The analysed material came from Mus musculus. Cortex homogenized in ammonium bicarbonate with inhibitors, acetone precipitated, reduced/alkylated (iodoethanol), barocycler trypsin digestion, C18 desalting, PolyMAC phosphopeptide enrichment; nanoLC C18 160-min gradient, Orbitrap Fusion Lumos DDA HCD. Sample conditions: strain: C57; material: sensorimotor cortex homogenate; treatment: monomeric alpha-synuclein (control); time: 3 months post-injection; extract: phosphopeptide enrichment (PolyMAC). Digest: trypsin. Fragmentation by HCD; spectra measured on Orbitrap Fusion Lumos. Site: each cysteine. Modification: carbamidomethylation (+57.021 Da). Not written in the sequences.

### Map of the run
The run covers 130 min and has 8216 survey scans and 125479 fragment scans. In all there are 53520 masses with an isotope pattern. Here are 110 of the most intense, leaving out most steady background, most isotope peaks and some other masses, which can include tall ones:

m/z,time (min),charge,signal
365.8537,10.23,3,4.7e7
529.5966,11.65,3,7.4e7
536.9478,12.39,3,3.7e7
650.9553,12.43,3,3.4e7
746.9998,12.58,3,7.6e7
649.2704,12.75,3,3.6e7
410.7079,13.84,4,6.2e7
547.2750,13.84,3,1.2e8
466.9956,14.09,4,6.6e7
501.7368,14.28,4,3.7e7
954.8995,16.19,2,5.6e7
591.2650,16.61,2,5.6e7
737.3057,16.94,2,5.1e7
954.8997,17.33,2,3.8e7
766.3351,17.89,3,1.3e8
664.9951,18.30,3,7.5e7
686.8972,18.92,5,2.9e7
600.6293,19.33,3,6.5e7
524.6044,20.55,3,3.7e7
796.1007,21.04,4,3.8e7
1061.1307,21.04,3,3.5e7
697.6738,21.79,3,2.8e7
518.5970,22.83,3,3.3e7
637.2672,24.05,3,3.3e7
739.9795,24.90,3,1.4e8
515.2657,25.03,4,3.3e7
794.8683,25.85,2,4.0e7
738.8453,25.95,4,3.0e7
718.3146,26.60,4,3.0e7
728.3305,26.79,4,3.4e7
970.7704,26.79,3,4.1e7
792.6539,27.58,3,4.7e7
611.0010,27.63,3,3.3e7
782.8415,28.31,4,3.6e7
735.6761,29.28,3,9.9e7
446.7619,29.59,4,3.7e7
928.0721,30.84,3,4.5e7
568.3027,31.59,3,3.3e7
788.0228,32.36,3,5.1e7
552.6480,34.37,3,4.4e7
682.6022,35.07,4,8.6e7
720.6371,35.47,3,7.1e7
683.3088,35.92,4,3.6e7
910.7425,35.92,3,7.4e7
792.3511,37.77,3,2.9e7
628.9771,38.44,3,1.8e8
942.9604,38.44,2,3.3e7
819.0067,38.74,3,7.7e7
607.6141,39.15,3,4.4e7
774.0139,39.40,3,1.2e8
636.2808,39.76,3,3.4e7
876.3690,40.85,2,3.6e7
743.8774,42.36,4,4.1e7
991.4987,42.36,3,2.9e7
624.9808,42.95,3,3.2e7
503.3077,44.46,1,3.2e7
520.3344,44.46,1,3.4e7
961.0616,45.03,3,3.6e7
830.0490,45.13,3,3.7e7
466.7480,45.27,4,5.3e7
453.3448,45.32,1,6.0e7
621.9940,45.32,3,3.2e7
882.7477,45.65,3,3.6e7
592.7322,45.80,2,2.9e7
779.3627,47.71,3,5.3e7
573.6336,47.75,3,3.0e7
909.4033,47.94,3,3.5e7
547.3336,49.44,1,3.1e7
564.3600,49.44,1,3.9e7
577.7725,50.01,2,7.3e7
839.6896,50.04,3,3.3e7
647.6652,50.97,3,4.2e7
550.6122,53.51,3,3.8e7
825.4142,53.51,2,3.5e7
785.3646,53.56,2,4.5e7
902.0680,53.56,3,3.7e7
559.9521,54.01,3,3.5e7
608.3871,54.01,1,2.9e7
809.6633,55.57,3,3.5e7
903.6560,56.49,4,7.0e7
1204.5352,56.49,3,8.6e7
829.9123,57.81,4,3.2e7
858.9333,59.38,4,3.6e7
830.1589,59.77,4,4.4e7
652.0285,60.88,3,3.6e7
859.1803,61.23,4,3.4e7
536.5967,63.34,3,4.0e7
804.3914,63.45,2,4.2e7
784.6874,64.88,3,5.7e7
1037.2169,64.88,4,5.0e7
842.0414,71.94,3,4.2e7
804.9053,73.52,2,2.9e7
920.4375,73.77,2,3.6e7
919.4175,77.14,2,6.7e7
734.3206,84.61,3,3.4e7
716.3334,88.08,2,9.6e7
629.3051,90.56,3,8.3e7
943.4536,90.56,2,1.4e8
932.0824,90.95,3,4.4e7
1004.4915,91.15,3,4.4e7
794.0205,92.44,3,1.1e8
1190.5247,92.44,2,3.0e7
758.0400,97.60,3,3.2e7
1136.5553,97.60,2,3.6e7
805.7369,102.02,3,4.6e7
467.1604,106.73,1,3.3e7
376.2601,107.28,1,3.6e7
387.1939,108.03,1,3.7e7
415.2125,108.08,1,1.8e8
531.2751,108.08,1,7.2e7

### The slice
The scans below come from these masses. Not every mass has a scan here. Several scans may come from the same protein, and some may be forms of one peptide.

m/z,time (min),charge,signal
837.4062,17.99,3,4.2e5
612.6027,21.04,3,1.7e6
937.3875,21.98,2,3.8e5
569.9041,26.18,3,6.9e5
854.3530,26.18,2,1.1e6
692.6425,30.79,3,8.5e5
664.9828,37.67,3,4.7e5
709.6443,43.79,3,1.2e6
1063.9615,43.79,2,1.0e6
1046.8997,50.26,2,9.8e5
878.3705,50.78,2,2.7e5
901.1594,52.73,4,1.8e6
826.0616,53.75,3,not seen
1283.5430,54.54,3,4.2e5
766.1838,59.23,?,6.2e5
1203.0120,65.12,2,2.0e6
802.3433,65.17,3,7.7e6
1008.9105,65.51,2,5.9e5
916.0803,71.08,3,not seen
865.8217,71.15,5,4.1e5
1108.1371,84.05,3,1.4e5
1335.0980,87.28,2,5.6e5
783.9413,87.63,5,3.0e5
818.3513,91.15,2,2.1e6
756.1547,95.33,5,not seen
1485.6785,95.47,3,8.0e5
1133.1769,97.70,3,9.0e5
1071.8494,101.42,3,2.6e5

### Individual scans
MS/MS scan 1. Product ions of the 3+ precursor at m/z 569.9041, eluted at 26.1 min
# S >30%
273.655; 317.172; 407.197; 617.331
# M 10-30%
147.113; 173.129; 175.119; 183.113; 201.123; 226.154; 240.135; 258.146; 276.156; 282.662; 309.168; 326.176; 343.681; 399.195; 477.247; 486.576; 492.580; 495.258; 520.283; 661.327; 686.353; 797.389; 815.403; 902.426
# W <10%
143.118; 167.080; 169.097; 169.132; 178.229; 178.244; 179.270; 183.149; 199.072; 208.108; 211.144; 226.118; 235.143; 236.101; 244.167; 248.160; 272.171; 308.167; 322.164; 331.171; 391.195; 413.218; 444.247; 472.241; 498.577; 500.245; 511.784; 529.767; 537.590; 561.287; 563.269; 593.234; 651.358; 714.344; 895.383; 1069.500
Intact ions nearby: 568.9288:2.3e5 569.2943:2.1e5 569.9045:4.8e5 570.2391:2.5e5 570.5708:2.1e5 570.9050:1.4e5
Match: EVKSS(ph)PSES(ph)PLMEK
Estimated confidence: 90%
Other candidates: EVKS(ph)SPSES(ph)PLMEK, 5%
Localization is not certain.
Fragment assignments, assuming the first: 617.331 [y5] | 407.197 [y3] | 147.113 [y1] | 815.403 [y7-H3PO4] | 201.123 [a2] | 276.156 [y2] | 686.353 [y6-H3PO4] | 902.426 [y8-H3PO4] | 309.168 [y5^2] | 520.283 [y4] | 258.146 [y2-H2O] | 343.681 [y6-H3PO4^2] | 500.245 [y9-H3PO4^2] | 444.247 [b4] | 593.234 [b5-H2O]

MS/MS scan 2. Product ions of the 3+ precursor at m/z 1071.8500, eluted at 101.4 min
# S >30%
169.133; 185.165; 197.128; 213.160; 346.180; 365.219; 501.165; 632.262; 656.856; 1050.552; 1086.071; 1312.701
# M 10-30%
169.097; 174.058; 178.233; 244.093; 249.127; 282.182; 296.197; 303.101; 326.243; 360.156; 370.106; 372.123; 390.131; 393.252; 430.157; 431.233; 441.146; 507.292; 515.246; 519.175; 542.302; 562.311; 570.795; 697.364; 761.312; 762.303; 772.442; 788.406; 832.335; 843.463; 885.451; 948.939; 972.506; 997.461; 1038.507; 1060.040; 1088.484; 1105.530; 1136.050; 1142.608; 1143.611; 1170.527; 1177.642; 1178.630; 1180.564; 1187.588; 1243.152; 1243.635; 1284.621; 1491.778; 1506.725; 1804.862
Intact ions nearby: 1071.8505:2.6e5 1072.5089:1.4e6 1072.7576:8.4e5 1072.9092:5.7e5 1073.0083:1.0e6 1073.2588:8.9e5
Match: (ac)-MESELEALAPRPAS(ph)PAEPPFQALVEAAGGR
Estimated confidence: 90%
Fragment assignments: 656.856 [y13^2] | 1312.701 [y13] | 501.165 [b4-H2O] | 1050.552 [y21-H3PO4^2] | 632.262 [b5] | 1086.071 [y22-H3PO4^2] | 519.175 [b4] | 761.312 [b6] | 303.101 [b2] | 772.442 [y8] | 832.335 [b7] | 843.463 [y9] | 431.233 [y5] | 372.123 [b3-H2O] | 1142.608 [y23-H3PO4^2] | 1506.725 [b14-H3PO4] | 174.058 [b1] | 390.131 [b3] | 282.182 [internal LAP]

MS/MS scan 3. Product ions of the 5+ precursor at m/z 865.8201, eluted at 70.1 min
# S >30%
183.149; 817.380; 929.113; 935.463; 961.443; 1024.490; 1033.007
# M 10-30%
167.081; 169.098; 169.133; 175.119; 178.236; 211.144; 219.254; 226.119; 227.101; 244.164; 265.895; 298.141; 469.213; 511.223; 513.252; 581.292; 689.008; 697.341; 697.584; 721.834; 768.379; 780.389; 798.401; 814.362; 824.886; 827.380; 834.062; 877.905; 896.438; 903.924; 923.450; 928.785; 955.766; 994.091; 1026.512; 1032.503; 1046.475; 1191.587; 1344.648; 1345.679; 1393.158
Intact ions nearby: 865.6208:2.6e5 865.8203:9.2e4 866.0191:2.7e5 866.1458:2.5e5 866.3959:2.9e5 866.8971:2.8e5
Match: no confident match

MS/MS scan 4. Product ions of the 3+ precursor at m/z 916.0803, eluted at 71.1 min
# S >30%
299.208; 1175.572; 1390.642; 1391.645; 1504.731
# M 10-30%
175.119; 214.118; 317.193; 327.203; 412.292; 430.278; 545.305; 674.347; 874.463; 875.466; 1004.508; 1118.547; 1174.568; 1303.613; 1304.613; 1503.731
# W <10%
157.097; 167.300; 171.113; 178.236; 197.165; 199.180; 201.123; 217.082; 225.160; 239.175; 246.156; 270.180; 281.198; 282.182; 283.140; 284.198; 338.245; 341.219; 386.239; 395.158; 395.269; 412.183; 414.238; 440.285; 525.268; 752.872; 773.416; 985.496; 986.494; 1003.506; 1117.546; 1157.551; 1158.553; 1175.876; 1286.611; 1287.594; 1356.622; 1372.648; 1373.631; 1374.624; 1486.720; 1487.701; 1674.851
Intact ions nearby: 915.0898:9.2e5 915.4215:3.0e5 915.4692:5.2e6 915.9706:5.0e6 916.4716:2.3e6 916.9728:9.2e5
Match: GVGSSM(ox)AQLLT(ph)CAAQGNEHYTGVAAR picked at isotope +1
Estimated confidence: 45%
Other candidates: GVGSS(ph)M(ox)AQLLTCAAQGNEHYTGVAAR picked at isotope +1, 25%; GVGS(ph)SM(ox)AQLLTCAAQGNEHYTGVAAR picked at isotope +1, 15%; another sequence or form, 15%
Localization is not certain.
Fragment assignments, assuming the first: 1175.572 [y11 iso1] | 214.118 [b3] | 1174.568 [y11] | 875.466 [y8 iso1] | 874.463 [y8] | 317.193 [y3] | 175.119 [y1] | 1118.547 [y10 iso1] | 1004.508 [y9 iso1] | 1374.624 [y13 iso1] | 1373.631 [y13] | 1003.506 [y9] | 1117.546 [y10] | 246.156 [y2] | 157.097 [b2] | 1158.553 [y11-NH3 iso1] | 1157.551 [y11-NH3] | 1356.622 [y13-NH3] | 986.494 [y9-H2O iso1] | 985.496 [y9-H2O] | 283.140 [b4-H2O]

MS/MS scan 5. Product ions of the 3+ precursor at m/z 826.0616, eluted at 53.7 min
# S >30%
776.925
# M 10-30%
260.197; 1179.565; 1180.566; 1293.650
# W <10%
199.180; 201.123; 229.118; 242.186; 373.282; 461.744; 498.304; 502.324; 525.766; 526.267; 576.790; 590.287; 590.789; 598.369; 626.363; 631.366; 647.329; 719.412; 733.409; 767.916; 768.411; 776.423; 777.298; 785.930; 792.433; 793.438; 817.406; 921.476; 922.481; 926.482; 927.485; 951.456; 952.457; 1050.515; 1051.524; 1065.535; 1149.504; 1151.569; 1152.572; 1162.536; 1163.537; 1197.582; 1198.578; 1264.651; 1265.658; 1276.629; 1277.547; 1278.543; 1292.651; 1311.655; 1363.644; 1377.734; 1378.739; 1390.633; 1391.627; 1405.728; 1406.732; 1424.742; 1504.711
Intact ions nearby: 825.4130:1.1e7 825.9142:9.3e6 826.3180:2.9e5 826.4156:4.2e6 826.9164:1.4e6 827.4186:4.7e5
Match: DHIKDSFHSLRDSVPS(ph)LQGEK picked at isotope +1
Estimated confidence: 25%
Other candidates: DHIKDSFHSLRDS(ph)VPSLQGEK picked at isotope +1, 20%; LTSFCKDVNT(ph)FIHDTKNNIK picked at isotope +1, 5%; another sequence or form, 50%
Fragment assignments, assuming the first: 1180.566 [b10] | 590.789 [b10^2] | 1051.524 [b19-H3PO4^2] | 927.485 [y9-H3PO4 iso1] | 1152.572 [a10] | 768.411 [y14-H3PO4^2 iso1] | 926.482 [y9-H3PO4] | 767.916 [y14-H3PO4^2] | 1163.537 [b10-NH3]

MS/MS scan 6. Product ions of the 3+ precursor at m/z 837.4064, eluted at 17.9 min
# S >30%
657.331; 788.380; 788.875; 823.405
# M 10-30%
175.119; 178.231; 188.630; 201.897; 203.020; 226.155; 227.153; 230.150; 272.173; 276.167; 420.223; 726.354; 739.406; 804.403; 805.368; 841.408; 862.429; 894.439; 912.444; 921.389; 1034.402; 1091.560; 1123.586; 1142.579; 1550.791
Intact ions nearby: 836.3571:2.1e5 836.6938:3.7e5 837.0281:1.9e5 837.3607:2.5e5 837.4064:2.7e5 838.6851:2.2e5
Match: KTGTSGTTQPETVTKAPS(ph)PEQQR picked at isotope +1
Estimated confidence: 90%
Fragment assignments: 823.405 [y7-H3PO4] | 657.331 [y5] | 894.439 [y8-H3PO4] | 175.119 [y1] | 804.403 [precursor-H3PO4^3] | 862.429 [b9] | 1123.586 [y10-H3PO4] | 921.389 [y7] | 230.150 [b2] | 726.354 [y6-H3PO4]

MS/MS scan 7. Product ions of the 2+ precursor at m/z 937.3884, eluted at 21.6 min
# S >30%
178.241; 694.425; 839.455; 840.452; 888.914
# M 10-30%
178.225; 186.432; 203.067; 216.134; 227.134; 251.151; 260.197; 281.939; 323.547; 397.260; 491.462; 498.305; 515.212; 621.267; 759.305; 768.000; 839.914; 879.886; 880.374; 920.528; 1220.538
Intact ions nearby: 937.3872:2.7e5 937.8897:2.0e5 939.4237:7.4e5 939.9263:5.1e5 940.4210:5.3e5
Match: SDDS(ph)KSSS(ph)PEPVTHLK
Estimated confidence: 30%
Other candidates: SDDSKSS(ph)S(ph)PEPVTHLK, 15%; SDDSKS(ph)SS(ph)PEPVTHLK, 15%; SDDS(ph)KS(ph)SSPEPVTHLK, 10%; another sequence or form, 30%
Localization is not certain.
Fragment assignments, assuming the first: 694.425 [y6] | 515.212 [b5-H3PO4] | 920.528 [y8] | 203.067 [b2] | 260.197 [y2] | 397.260 [y3] | 498.305 [y4]

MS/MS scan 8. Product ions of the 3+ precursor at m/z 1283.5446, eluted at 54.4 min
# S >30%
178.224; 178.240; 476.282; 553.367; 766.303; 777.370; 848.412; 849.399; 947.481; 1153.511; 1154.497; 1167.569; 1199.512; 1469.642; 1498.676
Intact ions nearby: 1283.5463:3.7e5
Match: LS(ph)DPAVCGDRQPGDPSNTSAEDGADSGYVAADDTLSR picked at isotope +2
Estimated confidence: 15%
Other candidates: LSDPAVCGDRQPGDPS(ph)NTSAEDGADSGYVAADDTLSR picked at isotope +2, 10%; LSDPAVCGDRQPGDPSNTS(ph)AEDGADSGYVAADDTLSR picked at isotope +2, 10%; LSDPAVCGDRQPGDPSNTSAEDGADS(ph)GYVAADDTLSR picked at isotope +2, 5%; another sequence or form, 60%
Localization is not certain.
Fragment assignments, assuming the first: 848.412 [y8] | 947.481 [y9] | 476.282 [y4] | 777.370 [y7] | 1167.569 [y11] | 766.303 [b14-NH3^2]

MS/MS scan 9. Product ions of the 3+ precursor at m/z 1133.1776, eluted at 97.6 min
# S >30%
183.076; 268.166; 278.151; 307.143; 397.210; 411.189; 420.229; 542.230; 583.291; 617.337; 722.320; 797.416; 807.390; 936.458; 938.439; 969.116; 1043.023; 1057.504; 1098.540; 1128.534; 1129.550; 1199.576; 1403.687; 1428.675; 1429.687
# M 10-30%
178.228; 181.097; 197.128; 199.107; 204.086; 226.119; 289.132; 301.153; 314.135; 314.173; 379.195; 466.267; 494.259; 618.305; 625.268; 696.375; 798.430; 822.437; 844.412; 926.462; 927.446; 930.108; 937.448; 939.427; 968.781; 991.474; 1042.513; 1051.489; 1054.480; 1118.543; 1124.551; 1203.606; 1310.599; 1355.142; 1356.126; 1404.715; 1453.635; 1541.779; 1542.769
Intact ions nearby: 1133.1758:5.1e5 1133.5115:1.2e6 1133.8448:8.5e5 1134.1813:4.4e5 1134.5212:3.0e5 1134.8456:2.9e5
Match: (ac)-SALT(ph)PPTDMPT(ph)PTTDKITQAAMETIYLCK
Estimated confidence: 90%
Fragment assignments: 307.143 [y2] | 411.189 [internal PPTD] | 583.291 [y4] | 397.210 [b4-H3PO4] | 420.229 [y3] | 1429.687 [y12 iso1] | 183.076 [b2-H2O] | 807.390 [b8-H3PO4] | 542.230 [internal PPTDM] | 938.439 [b9-H3PO4] | 1428.675 [y12] | 1199.576 [y10] | 1057.504 [y8] | 1043.023 [y18^2 iso1] | 797.416 [y6] | 1128.534 [y9] | 1042.513 [y18^2] | 926.462 [y7] | 289.132 [y2-H2O] | 494.259 [b5-H3PO4] | 696.375 [y5] | 1541.779 [y13] | 1310.599 [y11-NH3] | 314.135 [internal PTD] | 301.153 [internal TQA] | 314.173 [b3]

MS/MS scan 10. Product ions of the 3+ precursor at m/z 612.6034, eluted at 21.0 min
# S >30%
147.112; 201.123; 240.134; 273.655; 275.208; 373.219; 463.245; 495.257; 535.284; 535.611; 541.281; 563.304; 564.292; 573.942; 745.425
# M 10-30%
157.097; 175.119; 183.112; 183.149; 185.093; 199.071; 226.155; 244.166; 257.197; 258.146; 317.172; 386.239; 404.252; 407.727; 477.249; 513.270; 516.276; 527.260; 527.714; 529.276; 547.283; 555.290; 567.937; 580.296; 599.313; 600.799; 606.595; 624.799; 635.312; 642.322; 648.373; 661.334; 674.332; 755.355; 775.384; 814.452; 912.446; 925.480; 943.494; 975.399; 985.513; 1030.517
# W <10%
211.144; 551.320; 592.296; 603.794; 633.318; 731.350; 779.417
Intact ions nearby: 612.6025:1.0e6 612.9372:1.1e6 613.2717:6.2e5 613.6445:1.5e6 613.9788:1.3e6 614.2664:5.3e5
Against scan 1, this peptide measures about 128.10 Da heavier. Shared peaks include scan 1's y1. Moved by the same mass, divided by the ion's charge: that scan's y2 to 404.252 (y3 here), y3 to 535.284 (y4 here), y4 to 648.373 (y5 here), y5 to 745.425 (y6 here), y5^2 to 373.219 (y6^2 here).
Match: EVKSS(ph)PSES(ph)PLMEKK
Estimated confidence: 65%
Other candidates: EVKS(ph)SPSES(ph)PLMEKK, 35%
Localization is not certain.
Fragment assignments, assuming the first: 535.284 [y4] | 147.112 [y1] | 275.208 [y2] | 201.123 [a2] | 745.425 [y6] | 564.292 [y10-H3PO4^2] | 373.219 [y6^2] | 943.494 [y8-H3PO4] | 407.727 [y7-H3PO4^2] | 648.373 [y5] | 386.239 [y3-H2O] | 755.355 [y13-H3PO4^2] | 814.452 [y7-H3PO4] | 513.270 [b5-H3PO4] | 404.252 [y3] | 257.197 [y2-H2O] | 606.595 [precursor-H2O^3] | 1030.517 [y9-H3PO4]

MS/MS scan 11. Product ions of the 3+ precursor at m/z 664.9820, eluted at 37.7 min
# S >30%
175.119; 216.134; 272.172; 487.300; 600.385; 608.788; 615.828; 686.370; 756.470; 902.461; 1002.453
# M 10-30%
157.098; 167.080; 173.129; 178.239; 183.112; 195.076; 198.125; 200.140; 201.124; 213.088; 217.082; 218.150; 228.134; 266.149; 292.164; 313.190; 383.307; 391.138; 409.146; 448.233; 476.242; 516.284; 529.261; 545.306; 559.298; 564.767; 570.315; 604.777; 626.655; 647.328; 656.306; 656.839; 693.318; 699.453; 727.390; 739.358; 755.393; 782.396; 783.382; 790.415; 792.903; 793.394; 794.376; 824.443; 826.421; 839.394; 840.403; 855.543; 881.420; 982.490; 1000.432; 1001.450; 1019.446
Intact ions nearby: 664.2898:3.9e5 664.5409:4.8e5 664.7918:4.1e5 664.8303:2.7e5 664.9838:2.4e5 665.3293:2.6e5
Match: QVT(ph)PDGESDEVGVIPSKR
Estimated confidence: 90%
Fragment assignments: 487.300 [y4] | 756.470 [y7] | 175.119 [y1] | 600.385 [y5] | 200.140 [a2] | 228.134 [b2] | 699.453 [y6] | 792.903 [y15^2] | 855.543 [y8] | 313.190 [internal PSK] | 409.146 [b3] | 391.138 [b3-H2O]

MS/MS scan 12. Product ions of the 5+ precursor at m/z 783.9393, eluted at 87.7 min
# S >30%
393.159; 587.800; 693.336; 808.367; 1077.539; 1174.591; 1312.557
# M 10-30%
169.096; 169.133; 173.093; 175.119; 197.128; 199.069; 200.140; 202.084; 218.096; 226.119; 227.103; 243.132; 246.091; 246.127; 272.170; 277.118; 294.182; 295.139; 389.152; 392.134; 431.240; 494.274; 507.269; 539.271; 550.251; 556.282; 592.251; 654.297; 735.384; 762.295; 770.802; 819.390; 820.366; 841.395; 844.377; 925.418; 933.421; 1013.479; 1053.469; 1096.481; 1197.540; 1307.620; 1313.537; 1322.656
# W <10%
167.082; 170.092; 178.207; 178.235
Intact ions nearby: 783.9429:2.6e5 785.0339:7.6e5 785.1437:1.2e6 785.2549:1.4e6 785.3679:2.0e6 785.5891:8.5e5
Match: AKS(ph)PQPPVEEEDEHFDDTVVCLDTYNCDLHFK picked at isotope +1
Estimated confidence: 90%
Fragment assignments: 1174.591 [b11-H3PO4] | 587.800 [b11-H3PO4^2] | 1312.557 [y10] | 592.251 [b5] | 933.421 [y7] | 494.274 [b5-H3PO4] | 1197.540 [y9] | 431.240 [y3] | 1096.481 [y8] | 819.390 [y6] | 294.182 [y2] | 1313.537 [y21-NH3^2] | 389.152 [internal CLD] | 200.140 [b2]

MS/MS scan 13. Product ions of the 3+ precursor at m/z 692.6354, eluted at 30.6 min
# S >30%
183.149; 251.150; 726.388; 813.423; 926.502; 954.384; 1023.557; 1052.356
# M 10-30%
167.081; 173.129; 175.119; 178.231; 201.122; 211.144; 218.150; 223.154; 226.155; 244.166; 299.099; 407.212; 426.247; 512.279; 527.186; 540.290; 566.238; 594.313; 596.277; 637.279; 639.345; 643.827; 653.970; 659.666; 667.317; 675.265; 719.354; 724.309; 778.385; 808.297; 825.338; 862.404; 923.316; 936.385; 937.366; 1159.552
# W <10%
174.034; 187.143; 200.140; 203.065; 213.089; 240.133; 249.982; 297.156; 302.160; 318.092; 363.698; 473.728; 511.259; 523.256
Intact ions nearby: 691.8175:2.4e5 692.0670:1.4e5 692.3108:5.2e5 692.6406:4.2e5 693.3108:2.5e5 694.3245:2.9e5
Match: unassigned

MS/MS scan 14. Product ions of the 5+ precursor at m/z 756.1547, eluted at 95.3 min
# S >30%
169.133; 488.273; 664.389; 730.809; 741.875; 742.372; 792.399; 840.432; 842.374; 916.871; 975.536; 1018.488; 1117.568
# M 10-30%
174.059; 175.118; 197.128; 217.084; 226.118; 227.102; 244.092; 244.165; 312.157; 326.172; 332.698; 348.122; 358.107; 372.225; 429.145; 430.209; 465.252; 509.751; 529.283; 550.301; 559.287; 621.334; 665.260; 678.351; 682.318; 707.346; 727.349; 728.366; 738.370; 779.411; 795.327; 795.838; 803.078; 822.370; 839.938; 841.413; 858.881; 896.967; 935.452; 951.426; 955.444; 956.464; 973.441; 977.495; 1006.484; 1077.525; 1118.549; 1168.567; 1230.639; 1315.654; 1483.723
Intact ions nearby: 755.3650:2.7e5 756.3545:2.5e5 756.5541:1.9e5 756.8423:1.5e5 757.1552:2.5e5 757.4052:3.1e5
Match: (ac)-MDS(ph)ASQDINLNSPNKGVLSDFMTDVPVDPGVVHR
Estimated confidence: 40%
Other candidates: (ac)-MDSASQDINLNS(ph)PNKGVLSDFMTDVPVDPGVVHR, 15%; another sequence or form, 45%
Localization is not certain.
Fragment assignments, assuming the first: 664.389 [y6] | 975.536 [y9] | 488.273 [y9^2] | 332.698 [y6^2] | 312.157 [internal DVP] | 779.411 [y7] | 358.107 [b3-H3PO4] | 429.145 [b4-H3PO4] | 175.118 [y1] | 348.122 [internal MTD] | 174.059 [b1]

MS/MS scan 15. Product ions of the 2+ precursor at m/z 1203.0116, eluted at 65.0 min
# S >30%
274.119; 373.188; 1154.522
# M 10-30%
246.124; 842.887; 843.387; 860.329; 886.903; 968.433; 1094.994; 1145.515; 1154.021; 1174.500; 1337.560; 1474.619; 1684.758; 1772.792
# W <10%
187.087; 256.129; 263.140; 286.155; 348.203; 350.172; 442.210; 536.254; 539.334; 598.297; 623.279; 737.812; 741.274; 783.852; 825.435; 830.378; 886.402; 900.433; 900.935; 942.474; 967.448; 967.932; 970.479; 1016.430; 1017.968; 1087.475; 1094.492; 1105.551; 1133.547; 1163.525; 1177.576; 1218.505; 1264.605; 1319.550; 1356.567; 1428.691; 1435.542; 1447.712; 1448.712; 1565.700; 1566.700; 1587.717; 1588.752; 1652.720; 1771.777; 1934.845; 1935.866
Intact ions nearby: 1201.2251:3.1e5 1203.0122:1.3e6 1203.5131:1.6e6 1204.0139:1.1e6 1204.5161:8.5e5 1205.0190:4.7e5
Match: SWVYSPLHYSARPAS(ph)DGESDT
Estimated confidence: 90%
Other candidates: SWVYSPLHYSARPASDGES(ph)DT, 10%
Localization is not certain.
Fragment assignments, assuming the first: 274.119 [b2] | 373.188 [b3] | 246.124 [a2] | 1684.758 [y16-H3PO4] | 1337.560 [y13-H3PO4] | 1174.500 [y12-H3PO4] | 1154.021 [precursor-H3PO4^2] | 1474.619 [y14-H3PO4] | 843.387 [y16-H3PO4^2 iso1] | 860.329 [y9-H3PO4] | 842.887 [y16-H3PO4^2] | 1772.792 [y17-H3PO4 iso1] | 1094.994 [b20-H3PO4^2 iso1] | 886.903 [y17-H3PO4^2 iso1] | 900.935 [b16-H3PO4^2 iso1] | 1448.712 [b12 iso1] | 598.297 [internal PLHYS] | 1447.712 [b12] | 1087.475 [y11-H3PO4] | 1016.430 [y10-H3PO4] | 1771.777 [y17-H3PO4] | 970.479 [b8] | 1133.547 [b9] | 886.402 [y17-H3PO4^2] | 737.812 [y14-H3PO4^2] | 1934.845 [y18-H3PO4] | 536.254 [b4] | 900.433 [b16-H3PO4^2] | 1587.717 [y15-H3PO4] | 348.203 [internal PLH] | 623.279 [b5] | 263.140 [internal VY] | 350.172 [internal VYS] | 1094.492 [b20-H3PO4^2] | 967.932 [y18-H3PO4^2] | 286.155 [internal WV] | 1105.551 [a9] | 1435.542 [y13]

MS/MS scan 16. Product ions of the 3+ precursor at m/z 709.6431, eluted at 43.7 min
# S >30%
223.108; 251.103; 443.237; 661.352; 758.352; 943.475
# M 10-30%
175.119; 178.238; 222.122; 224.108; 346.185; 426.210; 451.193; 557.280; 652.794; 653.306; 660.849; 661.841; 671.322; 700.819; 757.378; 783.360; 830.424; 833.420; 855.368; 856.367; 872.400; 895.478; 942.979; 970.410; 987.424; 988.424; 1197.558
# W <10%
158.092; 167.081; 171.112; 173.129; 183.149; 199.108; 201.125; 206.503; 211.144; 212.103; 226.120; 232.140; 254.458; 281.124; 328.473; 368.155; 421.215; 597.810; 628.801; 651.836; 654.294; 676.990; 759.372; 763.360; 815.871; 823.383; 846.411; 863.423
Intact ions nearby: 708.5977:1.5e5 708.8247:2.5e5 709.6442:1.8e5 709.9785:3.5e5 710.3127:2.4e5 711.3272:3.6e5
Match: SYLGPGSTS(ph)PLDNSNNPNGR
Estimated confidence: 90%
Other candidates: SYLGPGS(ph)TSPLDNSNNPNGR, 5%
Localization is not certain.
Fragment assignments, assuming the first: 223.108 [a2] | 443.237 [y4] | 251.103 [b2] | 758.352 [y7] | 671.322 [y6] | 872.400 [y8] | 175.119 [y1] | 988.424 [y9 iso1] | 557.280 [y5] | 987.424 [y9] | 1197.558 [y11] | 222.122 [y4^2] | 346.185 [y3] | 426.210 [y4-NH3] | 855.368 [y8-NH3] | 158.092 [y1-NH3] | 654.294 [y6-NH3] | 232.140 [y2] | 676.990 [precursor-H3PO4^3] | 763.360 [b8] | 212.103 [internal NP] | 171.112 [internal LG] | 183.149 [internal PL-CO] | 211.144 [internal PL]

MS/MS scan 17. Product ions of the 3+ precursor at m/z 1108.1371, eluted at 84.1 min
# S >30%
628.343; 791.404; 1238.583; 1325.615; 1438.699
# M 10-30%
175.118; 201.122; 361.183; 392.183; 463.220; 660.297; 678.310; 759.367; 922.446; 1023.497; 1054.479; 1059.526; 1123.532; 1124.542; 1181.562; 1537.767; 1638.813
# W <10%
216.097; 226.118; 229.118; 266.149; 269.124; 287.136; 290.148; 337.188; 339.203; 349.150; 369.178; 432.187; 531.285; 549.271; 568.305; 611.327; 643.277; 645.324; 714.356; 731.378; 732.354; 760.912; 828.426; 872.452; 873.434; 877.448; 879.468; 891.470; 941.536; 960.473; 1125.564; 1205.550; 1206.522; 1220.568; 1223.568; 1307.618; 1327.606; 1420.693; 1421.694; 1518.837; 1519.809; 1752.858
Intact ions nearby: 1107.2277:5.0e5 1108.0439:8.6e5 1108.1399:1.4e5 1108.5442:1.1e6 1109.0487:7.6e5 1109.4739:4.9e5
Match: CDIDIRKDLY(ph)ANNVM(ox)S(ph)GGTTMYPGIADR
Estimated confidence: 90%
Fragment assignments: 628.343 [y6] | 1238.583 [y12] | 791.404 [y7] | 175.118 [y1] | 1181.562 [y11] | 361.183 [y3] | 1124.542 [y10] | 1023.497 [y9] | 922.446 [y8] | 216.097 [internal GGT] | 1220.568 [y12-H2O] | 339.203 [internal PGIA] | 531.285 [y5] | 266.149 [y5^2] | 290.148 [y2]

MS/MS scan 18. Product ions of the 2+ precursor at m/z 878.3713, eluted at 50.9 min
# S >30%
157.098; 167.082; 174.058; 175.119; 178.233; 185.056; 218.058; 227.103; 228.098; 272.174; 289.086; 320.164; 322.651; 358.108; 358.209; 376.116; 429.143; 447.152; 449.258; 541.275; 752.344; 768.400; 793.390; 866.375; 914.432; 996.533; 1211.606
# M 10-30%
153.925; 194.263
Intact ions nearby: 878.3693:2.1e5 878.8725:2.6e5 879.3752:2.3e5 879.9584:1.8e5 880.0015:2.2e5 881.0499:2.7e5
Match: (ac)-MDSASQDINLNS(ph)PNK
Estimated confidence: 99%
Fragment assignments: 358.108 [b3-H2O] | 429.143 [b4-H2O] | 768.400 [y7-H3PO4] | 289.086 [b2] | 541.275 [y5-H3PO4] | 358.209 [y3] | 447.152 [b4] | 1211.606 [y11-H3PO4] | 866.375 [y7] | 376.116 [b3] | 174.058 [b1] | 752.344 [y6]

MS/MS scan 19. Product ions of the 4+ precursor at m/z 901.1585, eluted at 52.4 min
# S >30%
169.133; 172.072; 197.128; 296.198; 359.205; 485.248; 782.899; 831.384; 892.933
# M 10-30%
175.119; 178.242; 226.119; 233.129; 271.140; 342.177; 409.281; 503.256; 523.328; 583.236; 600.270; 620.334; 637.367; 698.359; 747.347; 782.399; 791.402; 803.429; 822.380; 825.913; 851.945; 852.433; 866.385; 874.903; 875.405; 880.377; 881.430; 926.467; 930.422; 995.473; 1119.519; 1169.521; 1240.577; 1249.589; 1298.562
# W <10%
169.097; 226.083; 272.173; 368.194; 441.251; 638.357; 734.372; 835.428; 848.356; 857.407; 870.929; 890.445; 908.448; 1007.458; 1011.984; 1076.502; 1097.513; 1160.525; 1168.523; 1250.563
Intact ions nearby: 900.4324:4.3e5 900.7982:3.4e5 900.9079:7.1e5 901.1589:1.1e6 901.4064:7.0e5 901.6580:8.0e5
Match: GNVPVVLNNPY(ph)SENEQS(ph)PASGKQSPTKN(deam)GSPSR picked at isotope +1
Estimated confidence: 35%
Other candidates: GNVPVVLNNPY(ph)SEN(deam)EQS(ph)PASGKQSPTKNGSPSR picked at isotope +1, 5%; another sequence or form, 60%
Fragment assignments, assuming the first: 172.072 [b2] | 359.205 [y3] | 296.198 [internal VPV] | 485.248 [y5-H2O] | 271.140 [b3] | 926.467 [y9-H2O] | 875.405 [y17-H2O^2 iso1] | 637.367 [internal PVVLNN] | 175.119 [y1] | 503.256 [y5] | 874.903 [y17-H2O^2] | 1298.562 [y24-H3PO4^2] | 523.328 [internal PVVLN] | 409.281 [internal PVVL] | 600.270 [y6-H2O] | 791.402 [y16-H2O^2] | 342.177 [y3-NH3] | 368.194 [b4] | 1168.523 [y22-H2O^2]

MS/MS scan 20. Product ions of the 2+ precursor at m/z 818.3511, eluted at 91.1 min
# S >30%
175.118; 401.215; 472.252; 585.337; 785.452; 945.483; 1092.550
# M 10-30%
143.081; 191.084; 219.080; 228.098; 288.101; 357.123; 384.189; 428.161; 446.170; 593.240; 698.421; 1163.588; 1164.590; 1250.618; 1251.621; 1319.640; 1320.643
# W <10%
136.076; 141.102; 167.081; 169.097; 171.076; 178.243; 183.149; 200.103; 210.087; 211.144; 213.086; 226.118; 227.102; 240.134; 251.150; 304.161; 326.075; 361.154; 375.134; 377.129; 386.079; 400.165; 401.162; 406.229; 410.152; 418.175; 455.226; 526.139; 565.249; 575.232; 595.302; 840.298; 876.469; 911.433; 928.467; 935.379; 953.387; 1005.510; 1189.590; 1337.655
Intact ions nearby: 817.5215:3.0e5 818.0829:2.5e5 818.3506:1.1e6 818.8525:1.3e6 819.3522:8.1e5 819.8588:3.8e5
Match: SMS(ph)SAFCSLLAPER
Estimated confidence: 85%
Other candidates: S(ph)MSSAFCSLLAPER, 15%
Localization is not certain.
Fragment assignments, assuming the first: 401.215 [y3] | 472.252 [y4] | 1092.550 [y9] | 945.483 [y8] | 785.452 [y7] | 585.337 [y5] | 175.118 [y1] | 1164.590 [y10 iso1] | 1163.588 [y10] | 698.421 [y6] | 384.189 [y3-NH3] | 288.101 [b3-H3PO4] | 191.084 [a2] | 446.170 [b5-H3PO4] | 219.080 [b2] | 1251.621 [y11 iso1] | 1320.643 [y12-H3PO4 iso1] | 1250.618 [y11] | 1319.640 [y12-H3PO4] | 593.240 [b6-H3PO4] | 375.134 [b4-H3PO4] | 169.097 [internal AP] | 141.102 [internal AP-CO] | 227.102 [internal PE] | 953.387 [b9-H3PO4] | 455.226 [y4-NH3] | 326.075 [internal S(ph)SA] | 526.139 [b5-H2O] | 840.298 [b8-H3PO4] | 361.154 [internal CSL] | 386.079 [b3] | 304.161 [y2]

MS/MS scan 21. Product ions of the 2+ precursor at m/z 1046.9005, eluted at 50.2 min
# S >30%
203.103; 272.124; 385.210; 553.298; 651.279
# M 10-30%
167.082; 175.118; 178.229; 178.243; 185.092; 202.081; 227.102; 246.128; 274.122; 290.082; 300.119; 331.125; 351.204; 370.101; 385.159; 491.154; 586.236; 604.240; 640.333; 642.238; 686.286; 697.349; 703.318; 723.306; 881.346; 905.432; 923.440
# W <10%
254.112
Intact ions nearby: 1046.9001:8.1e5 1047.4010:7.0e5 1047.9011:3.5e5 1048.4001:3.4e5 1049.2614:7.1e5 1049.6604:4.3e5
Match: SNECLVSDS(ph)PEGSPALS(ph)PS
Estimated confidence: 85%
Other candidates: SNECLVS(ph)DSPEGSPALS(ph)PS, 10%
Localization is not certain.
Fragment assignments, assuming the first: 553.298 [y6-H3PO4] | 203.103 [y2] | 272.124 [y3-H3PO4] | 651.279 [y6] | 385.210 [y4-H3PO4] | 604.240 [b5] | 331.125 [b3] | 491.154 [b4] | 923.440 [y10-H3PO4] | 640.333 [y7-H3PO4] | 202.081 [b2] | 185.092 [y2-H2O] | 227.102 [internal PE] | 703.318 [b6] | 686.286 [b6-NH3] | 697.349 [y8-H3PO4] | 586.236 [b5-H2O] | 290.082 [internal EC] | 246.128 [internal CL-CO] | 274.122 [internal CL] | 370.101 [y3]

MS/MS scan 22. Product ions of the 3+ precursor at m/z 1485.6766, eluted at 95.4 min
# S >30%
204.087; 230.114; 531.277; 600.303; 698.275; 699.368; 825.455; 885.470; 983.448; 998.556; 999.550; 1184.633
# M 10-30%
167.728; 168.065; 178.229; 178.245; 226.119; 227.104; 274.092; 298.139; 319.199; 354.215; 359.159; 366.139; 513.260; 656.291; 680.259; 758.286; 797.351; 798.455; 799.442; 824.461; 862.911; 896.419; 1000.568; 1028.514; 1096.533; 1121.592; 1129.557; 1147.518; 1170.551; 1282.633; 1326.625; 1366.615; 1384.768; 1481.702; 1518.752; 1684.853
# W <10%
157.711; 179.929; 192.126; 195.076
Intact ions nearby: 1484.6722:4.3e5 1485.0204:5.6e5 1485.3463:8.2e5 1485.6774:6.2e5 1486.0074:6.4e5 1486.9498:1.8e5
Match: no reliable match

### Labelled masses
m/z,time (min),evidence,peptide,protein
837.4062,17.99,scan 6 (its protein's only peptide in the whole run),KTGTSGTTQPETVTKAPS(ph)PEQQR picked at isotope +1,Apc2 (rests on one peptide)
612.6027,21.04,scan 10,EVKSS(ph)PSES(ph)PLMEKK (site uncertain),Slc20a1
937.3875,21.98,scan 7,SDDS(ph)KSSS(ph)PEPVTHLK (only a guess),"Arhgap1, if the peptide is right"
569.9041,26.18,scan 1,EVKSS(ph)PSES(ph)PLMEK (site uncertain),Slc20a1
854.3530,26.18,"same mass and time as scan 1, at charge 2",EVKSS(ph)PSES(ph)PLMEK (site uncertain),Slc20a1
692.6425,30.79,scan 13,not assigned,-
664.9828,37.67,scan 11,QVT(ph)PDGESDEVGVIPSKR,Dlg1
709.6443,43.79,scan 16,SYLGPGSTS(ph)PLDNSNNPNGR (site uncertain),Slc6a17
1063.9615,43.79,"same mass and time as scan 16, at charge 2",SYLGPGSTS(ph)PLDNSNNPNGR (site uncertain),Slc6a17
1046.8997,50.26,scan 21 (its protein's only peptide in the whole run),SNECLVSDS(ph)PEGSPALS(ph)PS (site uncertain),Rundc3a (rests on one peptide)
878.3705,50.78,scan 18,(ac)-MDSASQDINLNS(ph)PNK,Tpd52l2
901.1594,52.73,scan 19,GNVPVVLNNPY(ph)SENEQS(ph)PASGKQSPTKN(deam)GSPSR picked at isotope +1 (only a guess),"Nos1, if the peptide is right"
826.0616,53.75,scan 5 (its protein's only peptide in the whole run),DHIKDSFHSLRDSVPS(ph)LQGEK picked at isotope +1 (only a guess),"Max (or a close relative), if the peptide is right (rests on one peptide)"
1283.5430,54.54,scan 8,LS(ph)DPAVCGDRQPGDPSNTSAEDGADSGYVAADDTLSR picked at isotope +2 (only a guess),"Snph, if the peptide is right"
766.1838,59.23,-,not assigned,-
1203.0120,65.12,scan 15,SWVYSPLHYSARPAS(ph)DGESDT (site uncertain),Pip5k1c
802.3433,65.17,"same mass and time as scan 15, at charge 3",SWVYSPLHYSARPAS(ph)DGESDT (site uncertain),Pip5k1c
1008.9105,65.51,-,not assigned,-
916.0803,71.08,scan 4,GVGSSM(ox)AQLLT(ph)CAAQGNEHYTGVAAR picked at isotope +1 (site uncertain),Tln2
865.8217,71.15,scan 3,not assigned,-
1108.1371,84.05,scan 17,CDIDIRKDLY(ph)ANNVM(ox)S(ph)GGTTMYPGIADR,Acta1
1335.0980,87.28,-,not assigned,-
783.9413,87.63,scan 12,AKS(ph)PQPPVEEEDEHFDDTVVCLDTYNCDLHFK picked at isotope +1,Hnrnpu
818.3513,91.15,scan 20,SMS(ph)SAFCSLLAPER (site uncertain),Rin1
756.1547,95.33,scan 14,(ac)-MDS(ph)ASQDINLNSPNKGVLSDFMTDVPVDPGVVHR (only a guess),"Tpd52l2, if the peptide is right"
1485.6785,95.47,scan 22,not assigned,-
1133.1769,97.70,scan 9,(ac)-SALT(ph)PPTDMPT(ph)PTTDKITQAAMETIYLCK,Rufy3
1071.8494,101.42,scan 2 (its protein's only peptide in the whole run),(ac)-MESELEALAPRPAS(ph)PAEPPFQALVEAAGGR,Uncharacterized protein C2orf72 homolog (Q9CYS6) (rests on one peptide)

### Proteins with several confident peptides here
- Scans 1 and 10: 2 peptides of Sodium-dependent phosphate transporter 1 (Slc20a1, Q61609). These scans cover residues 265-279 of its 681 residues.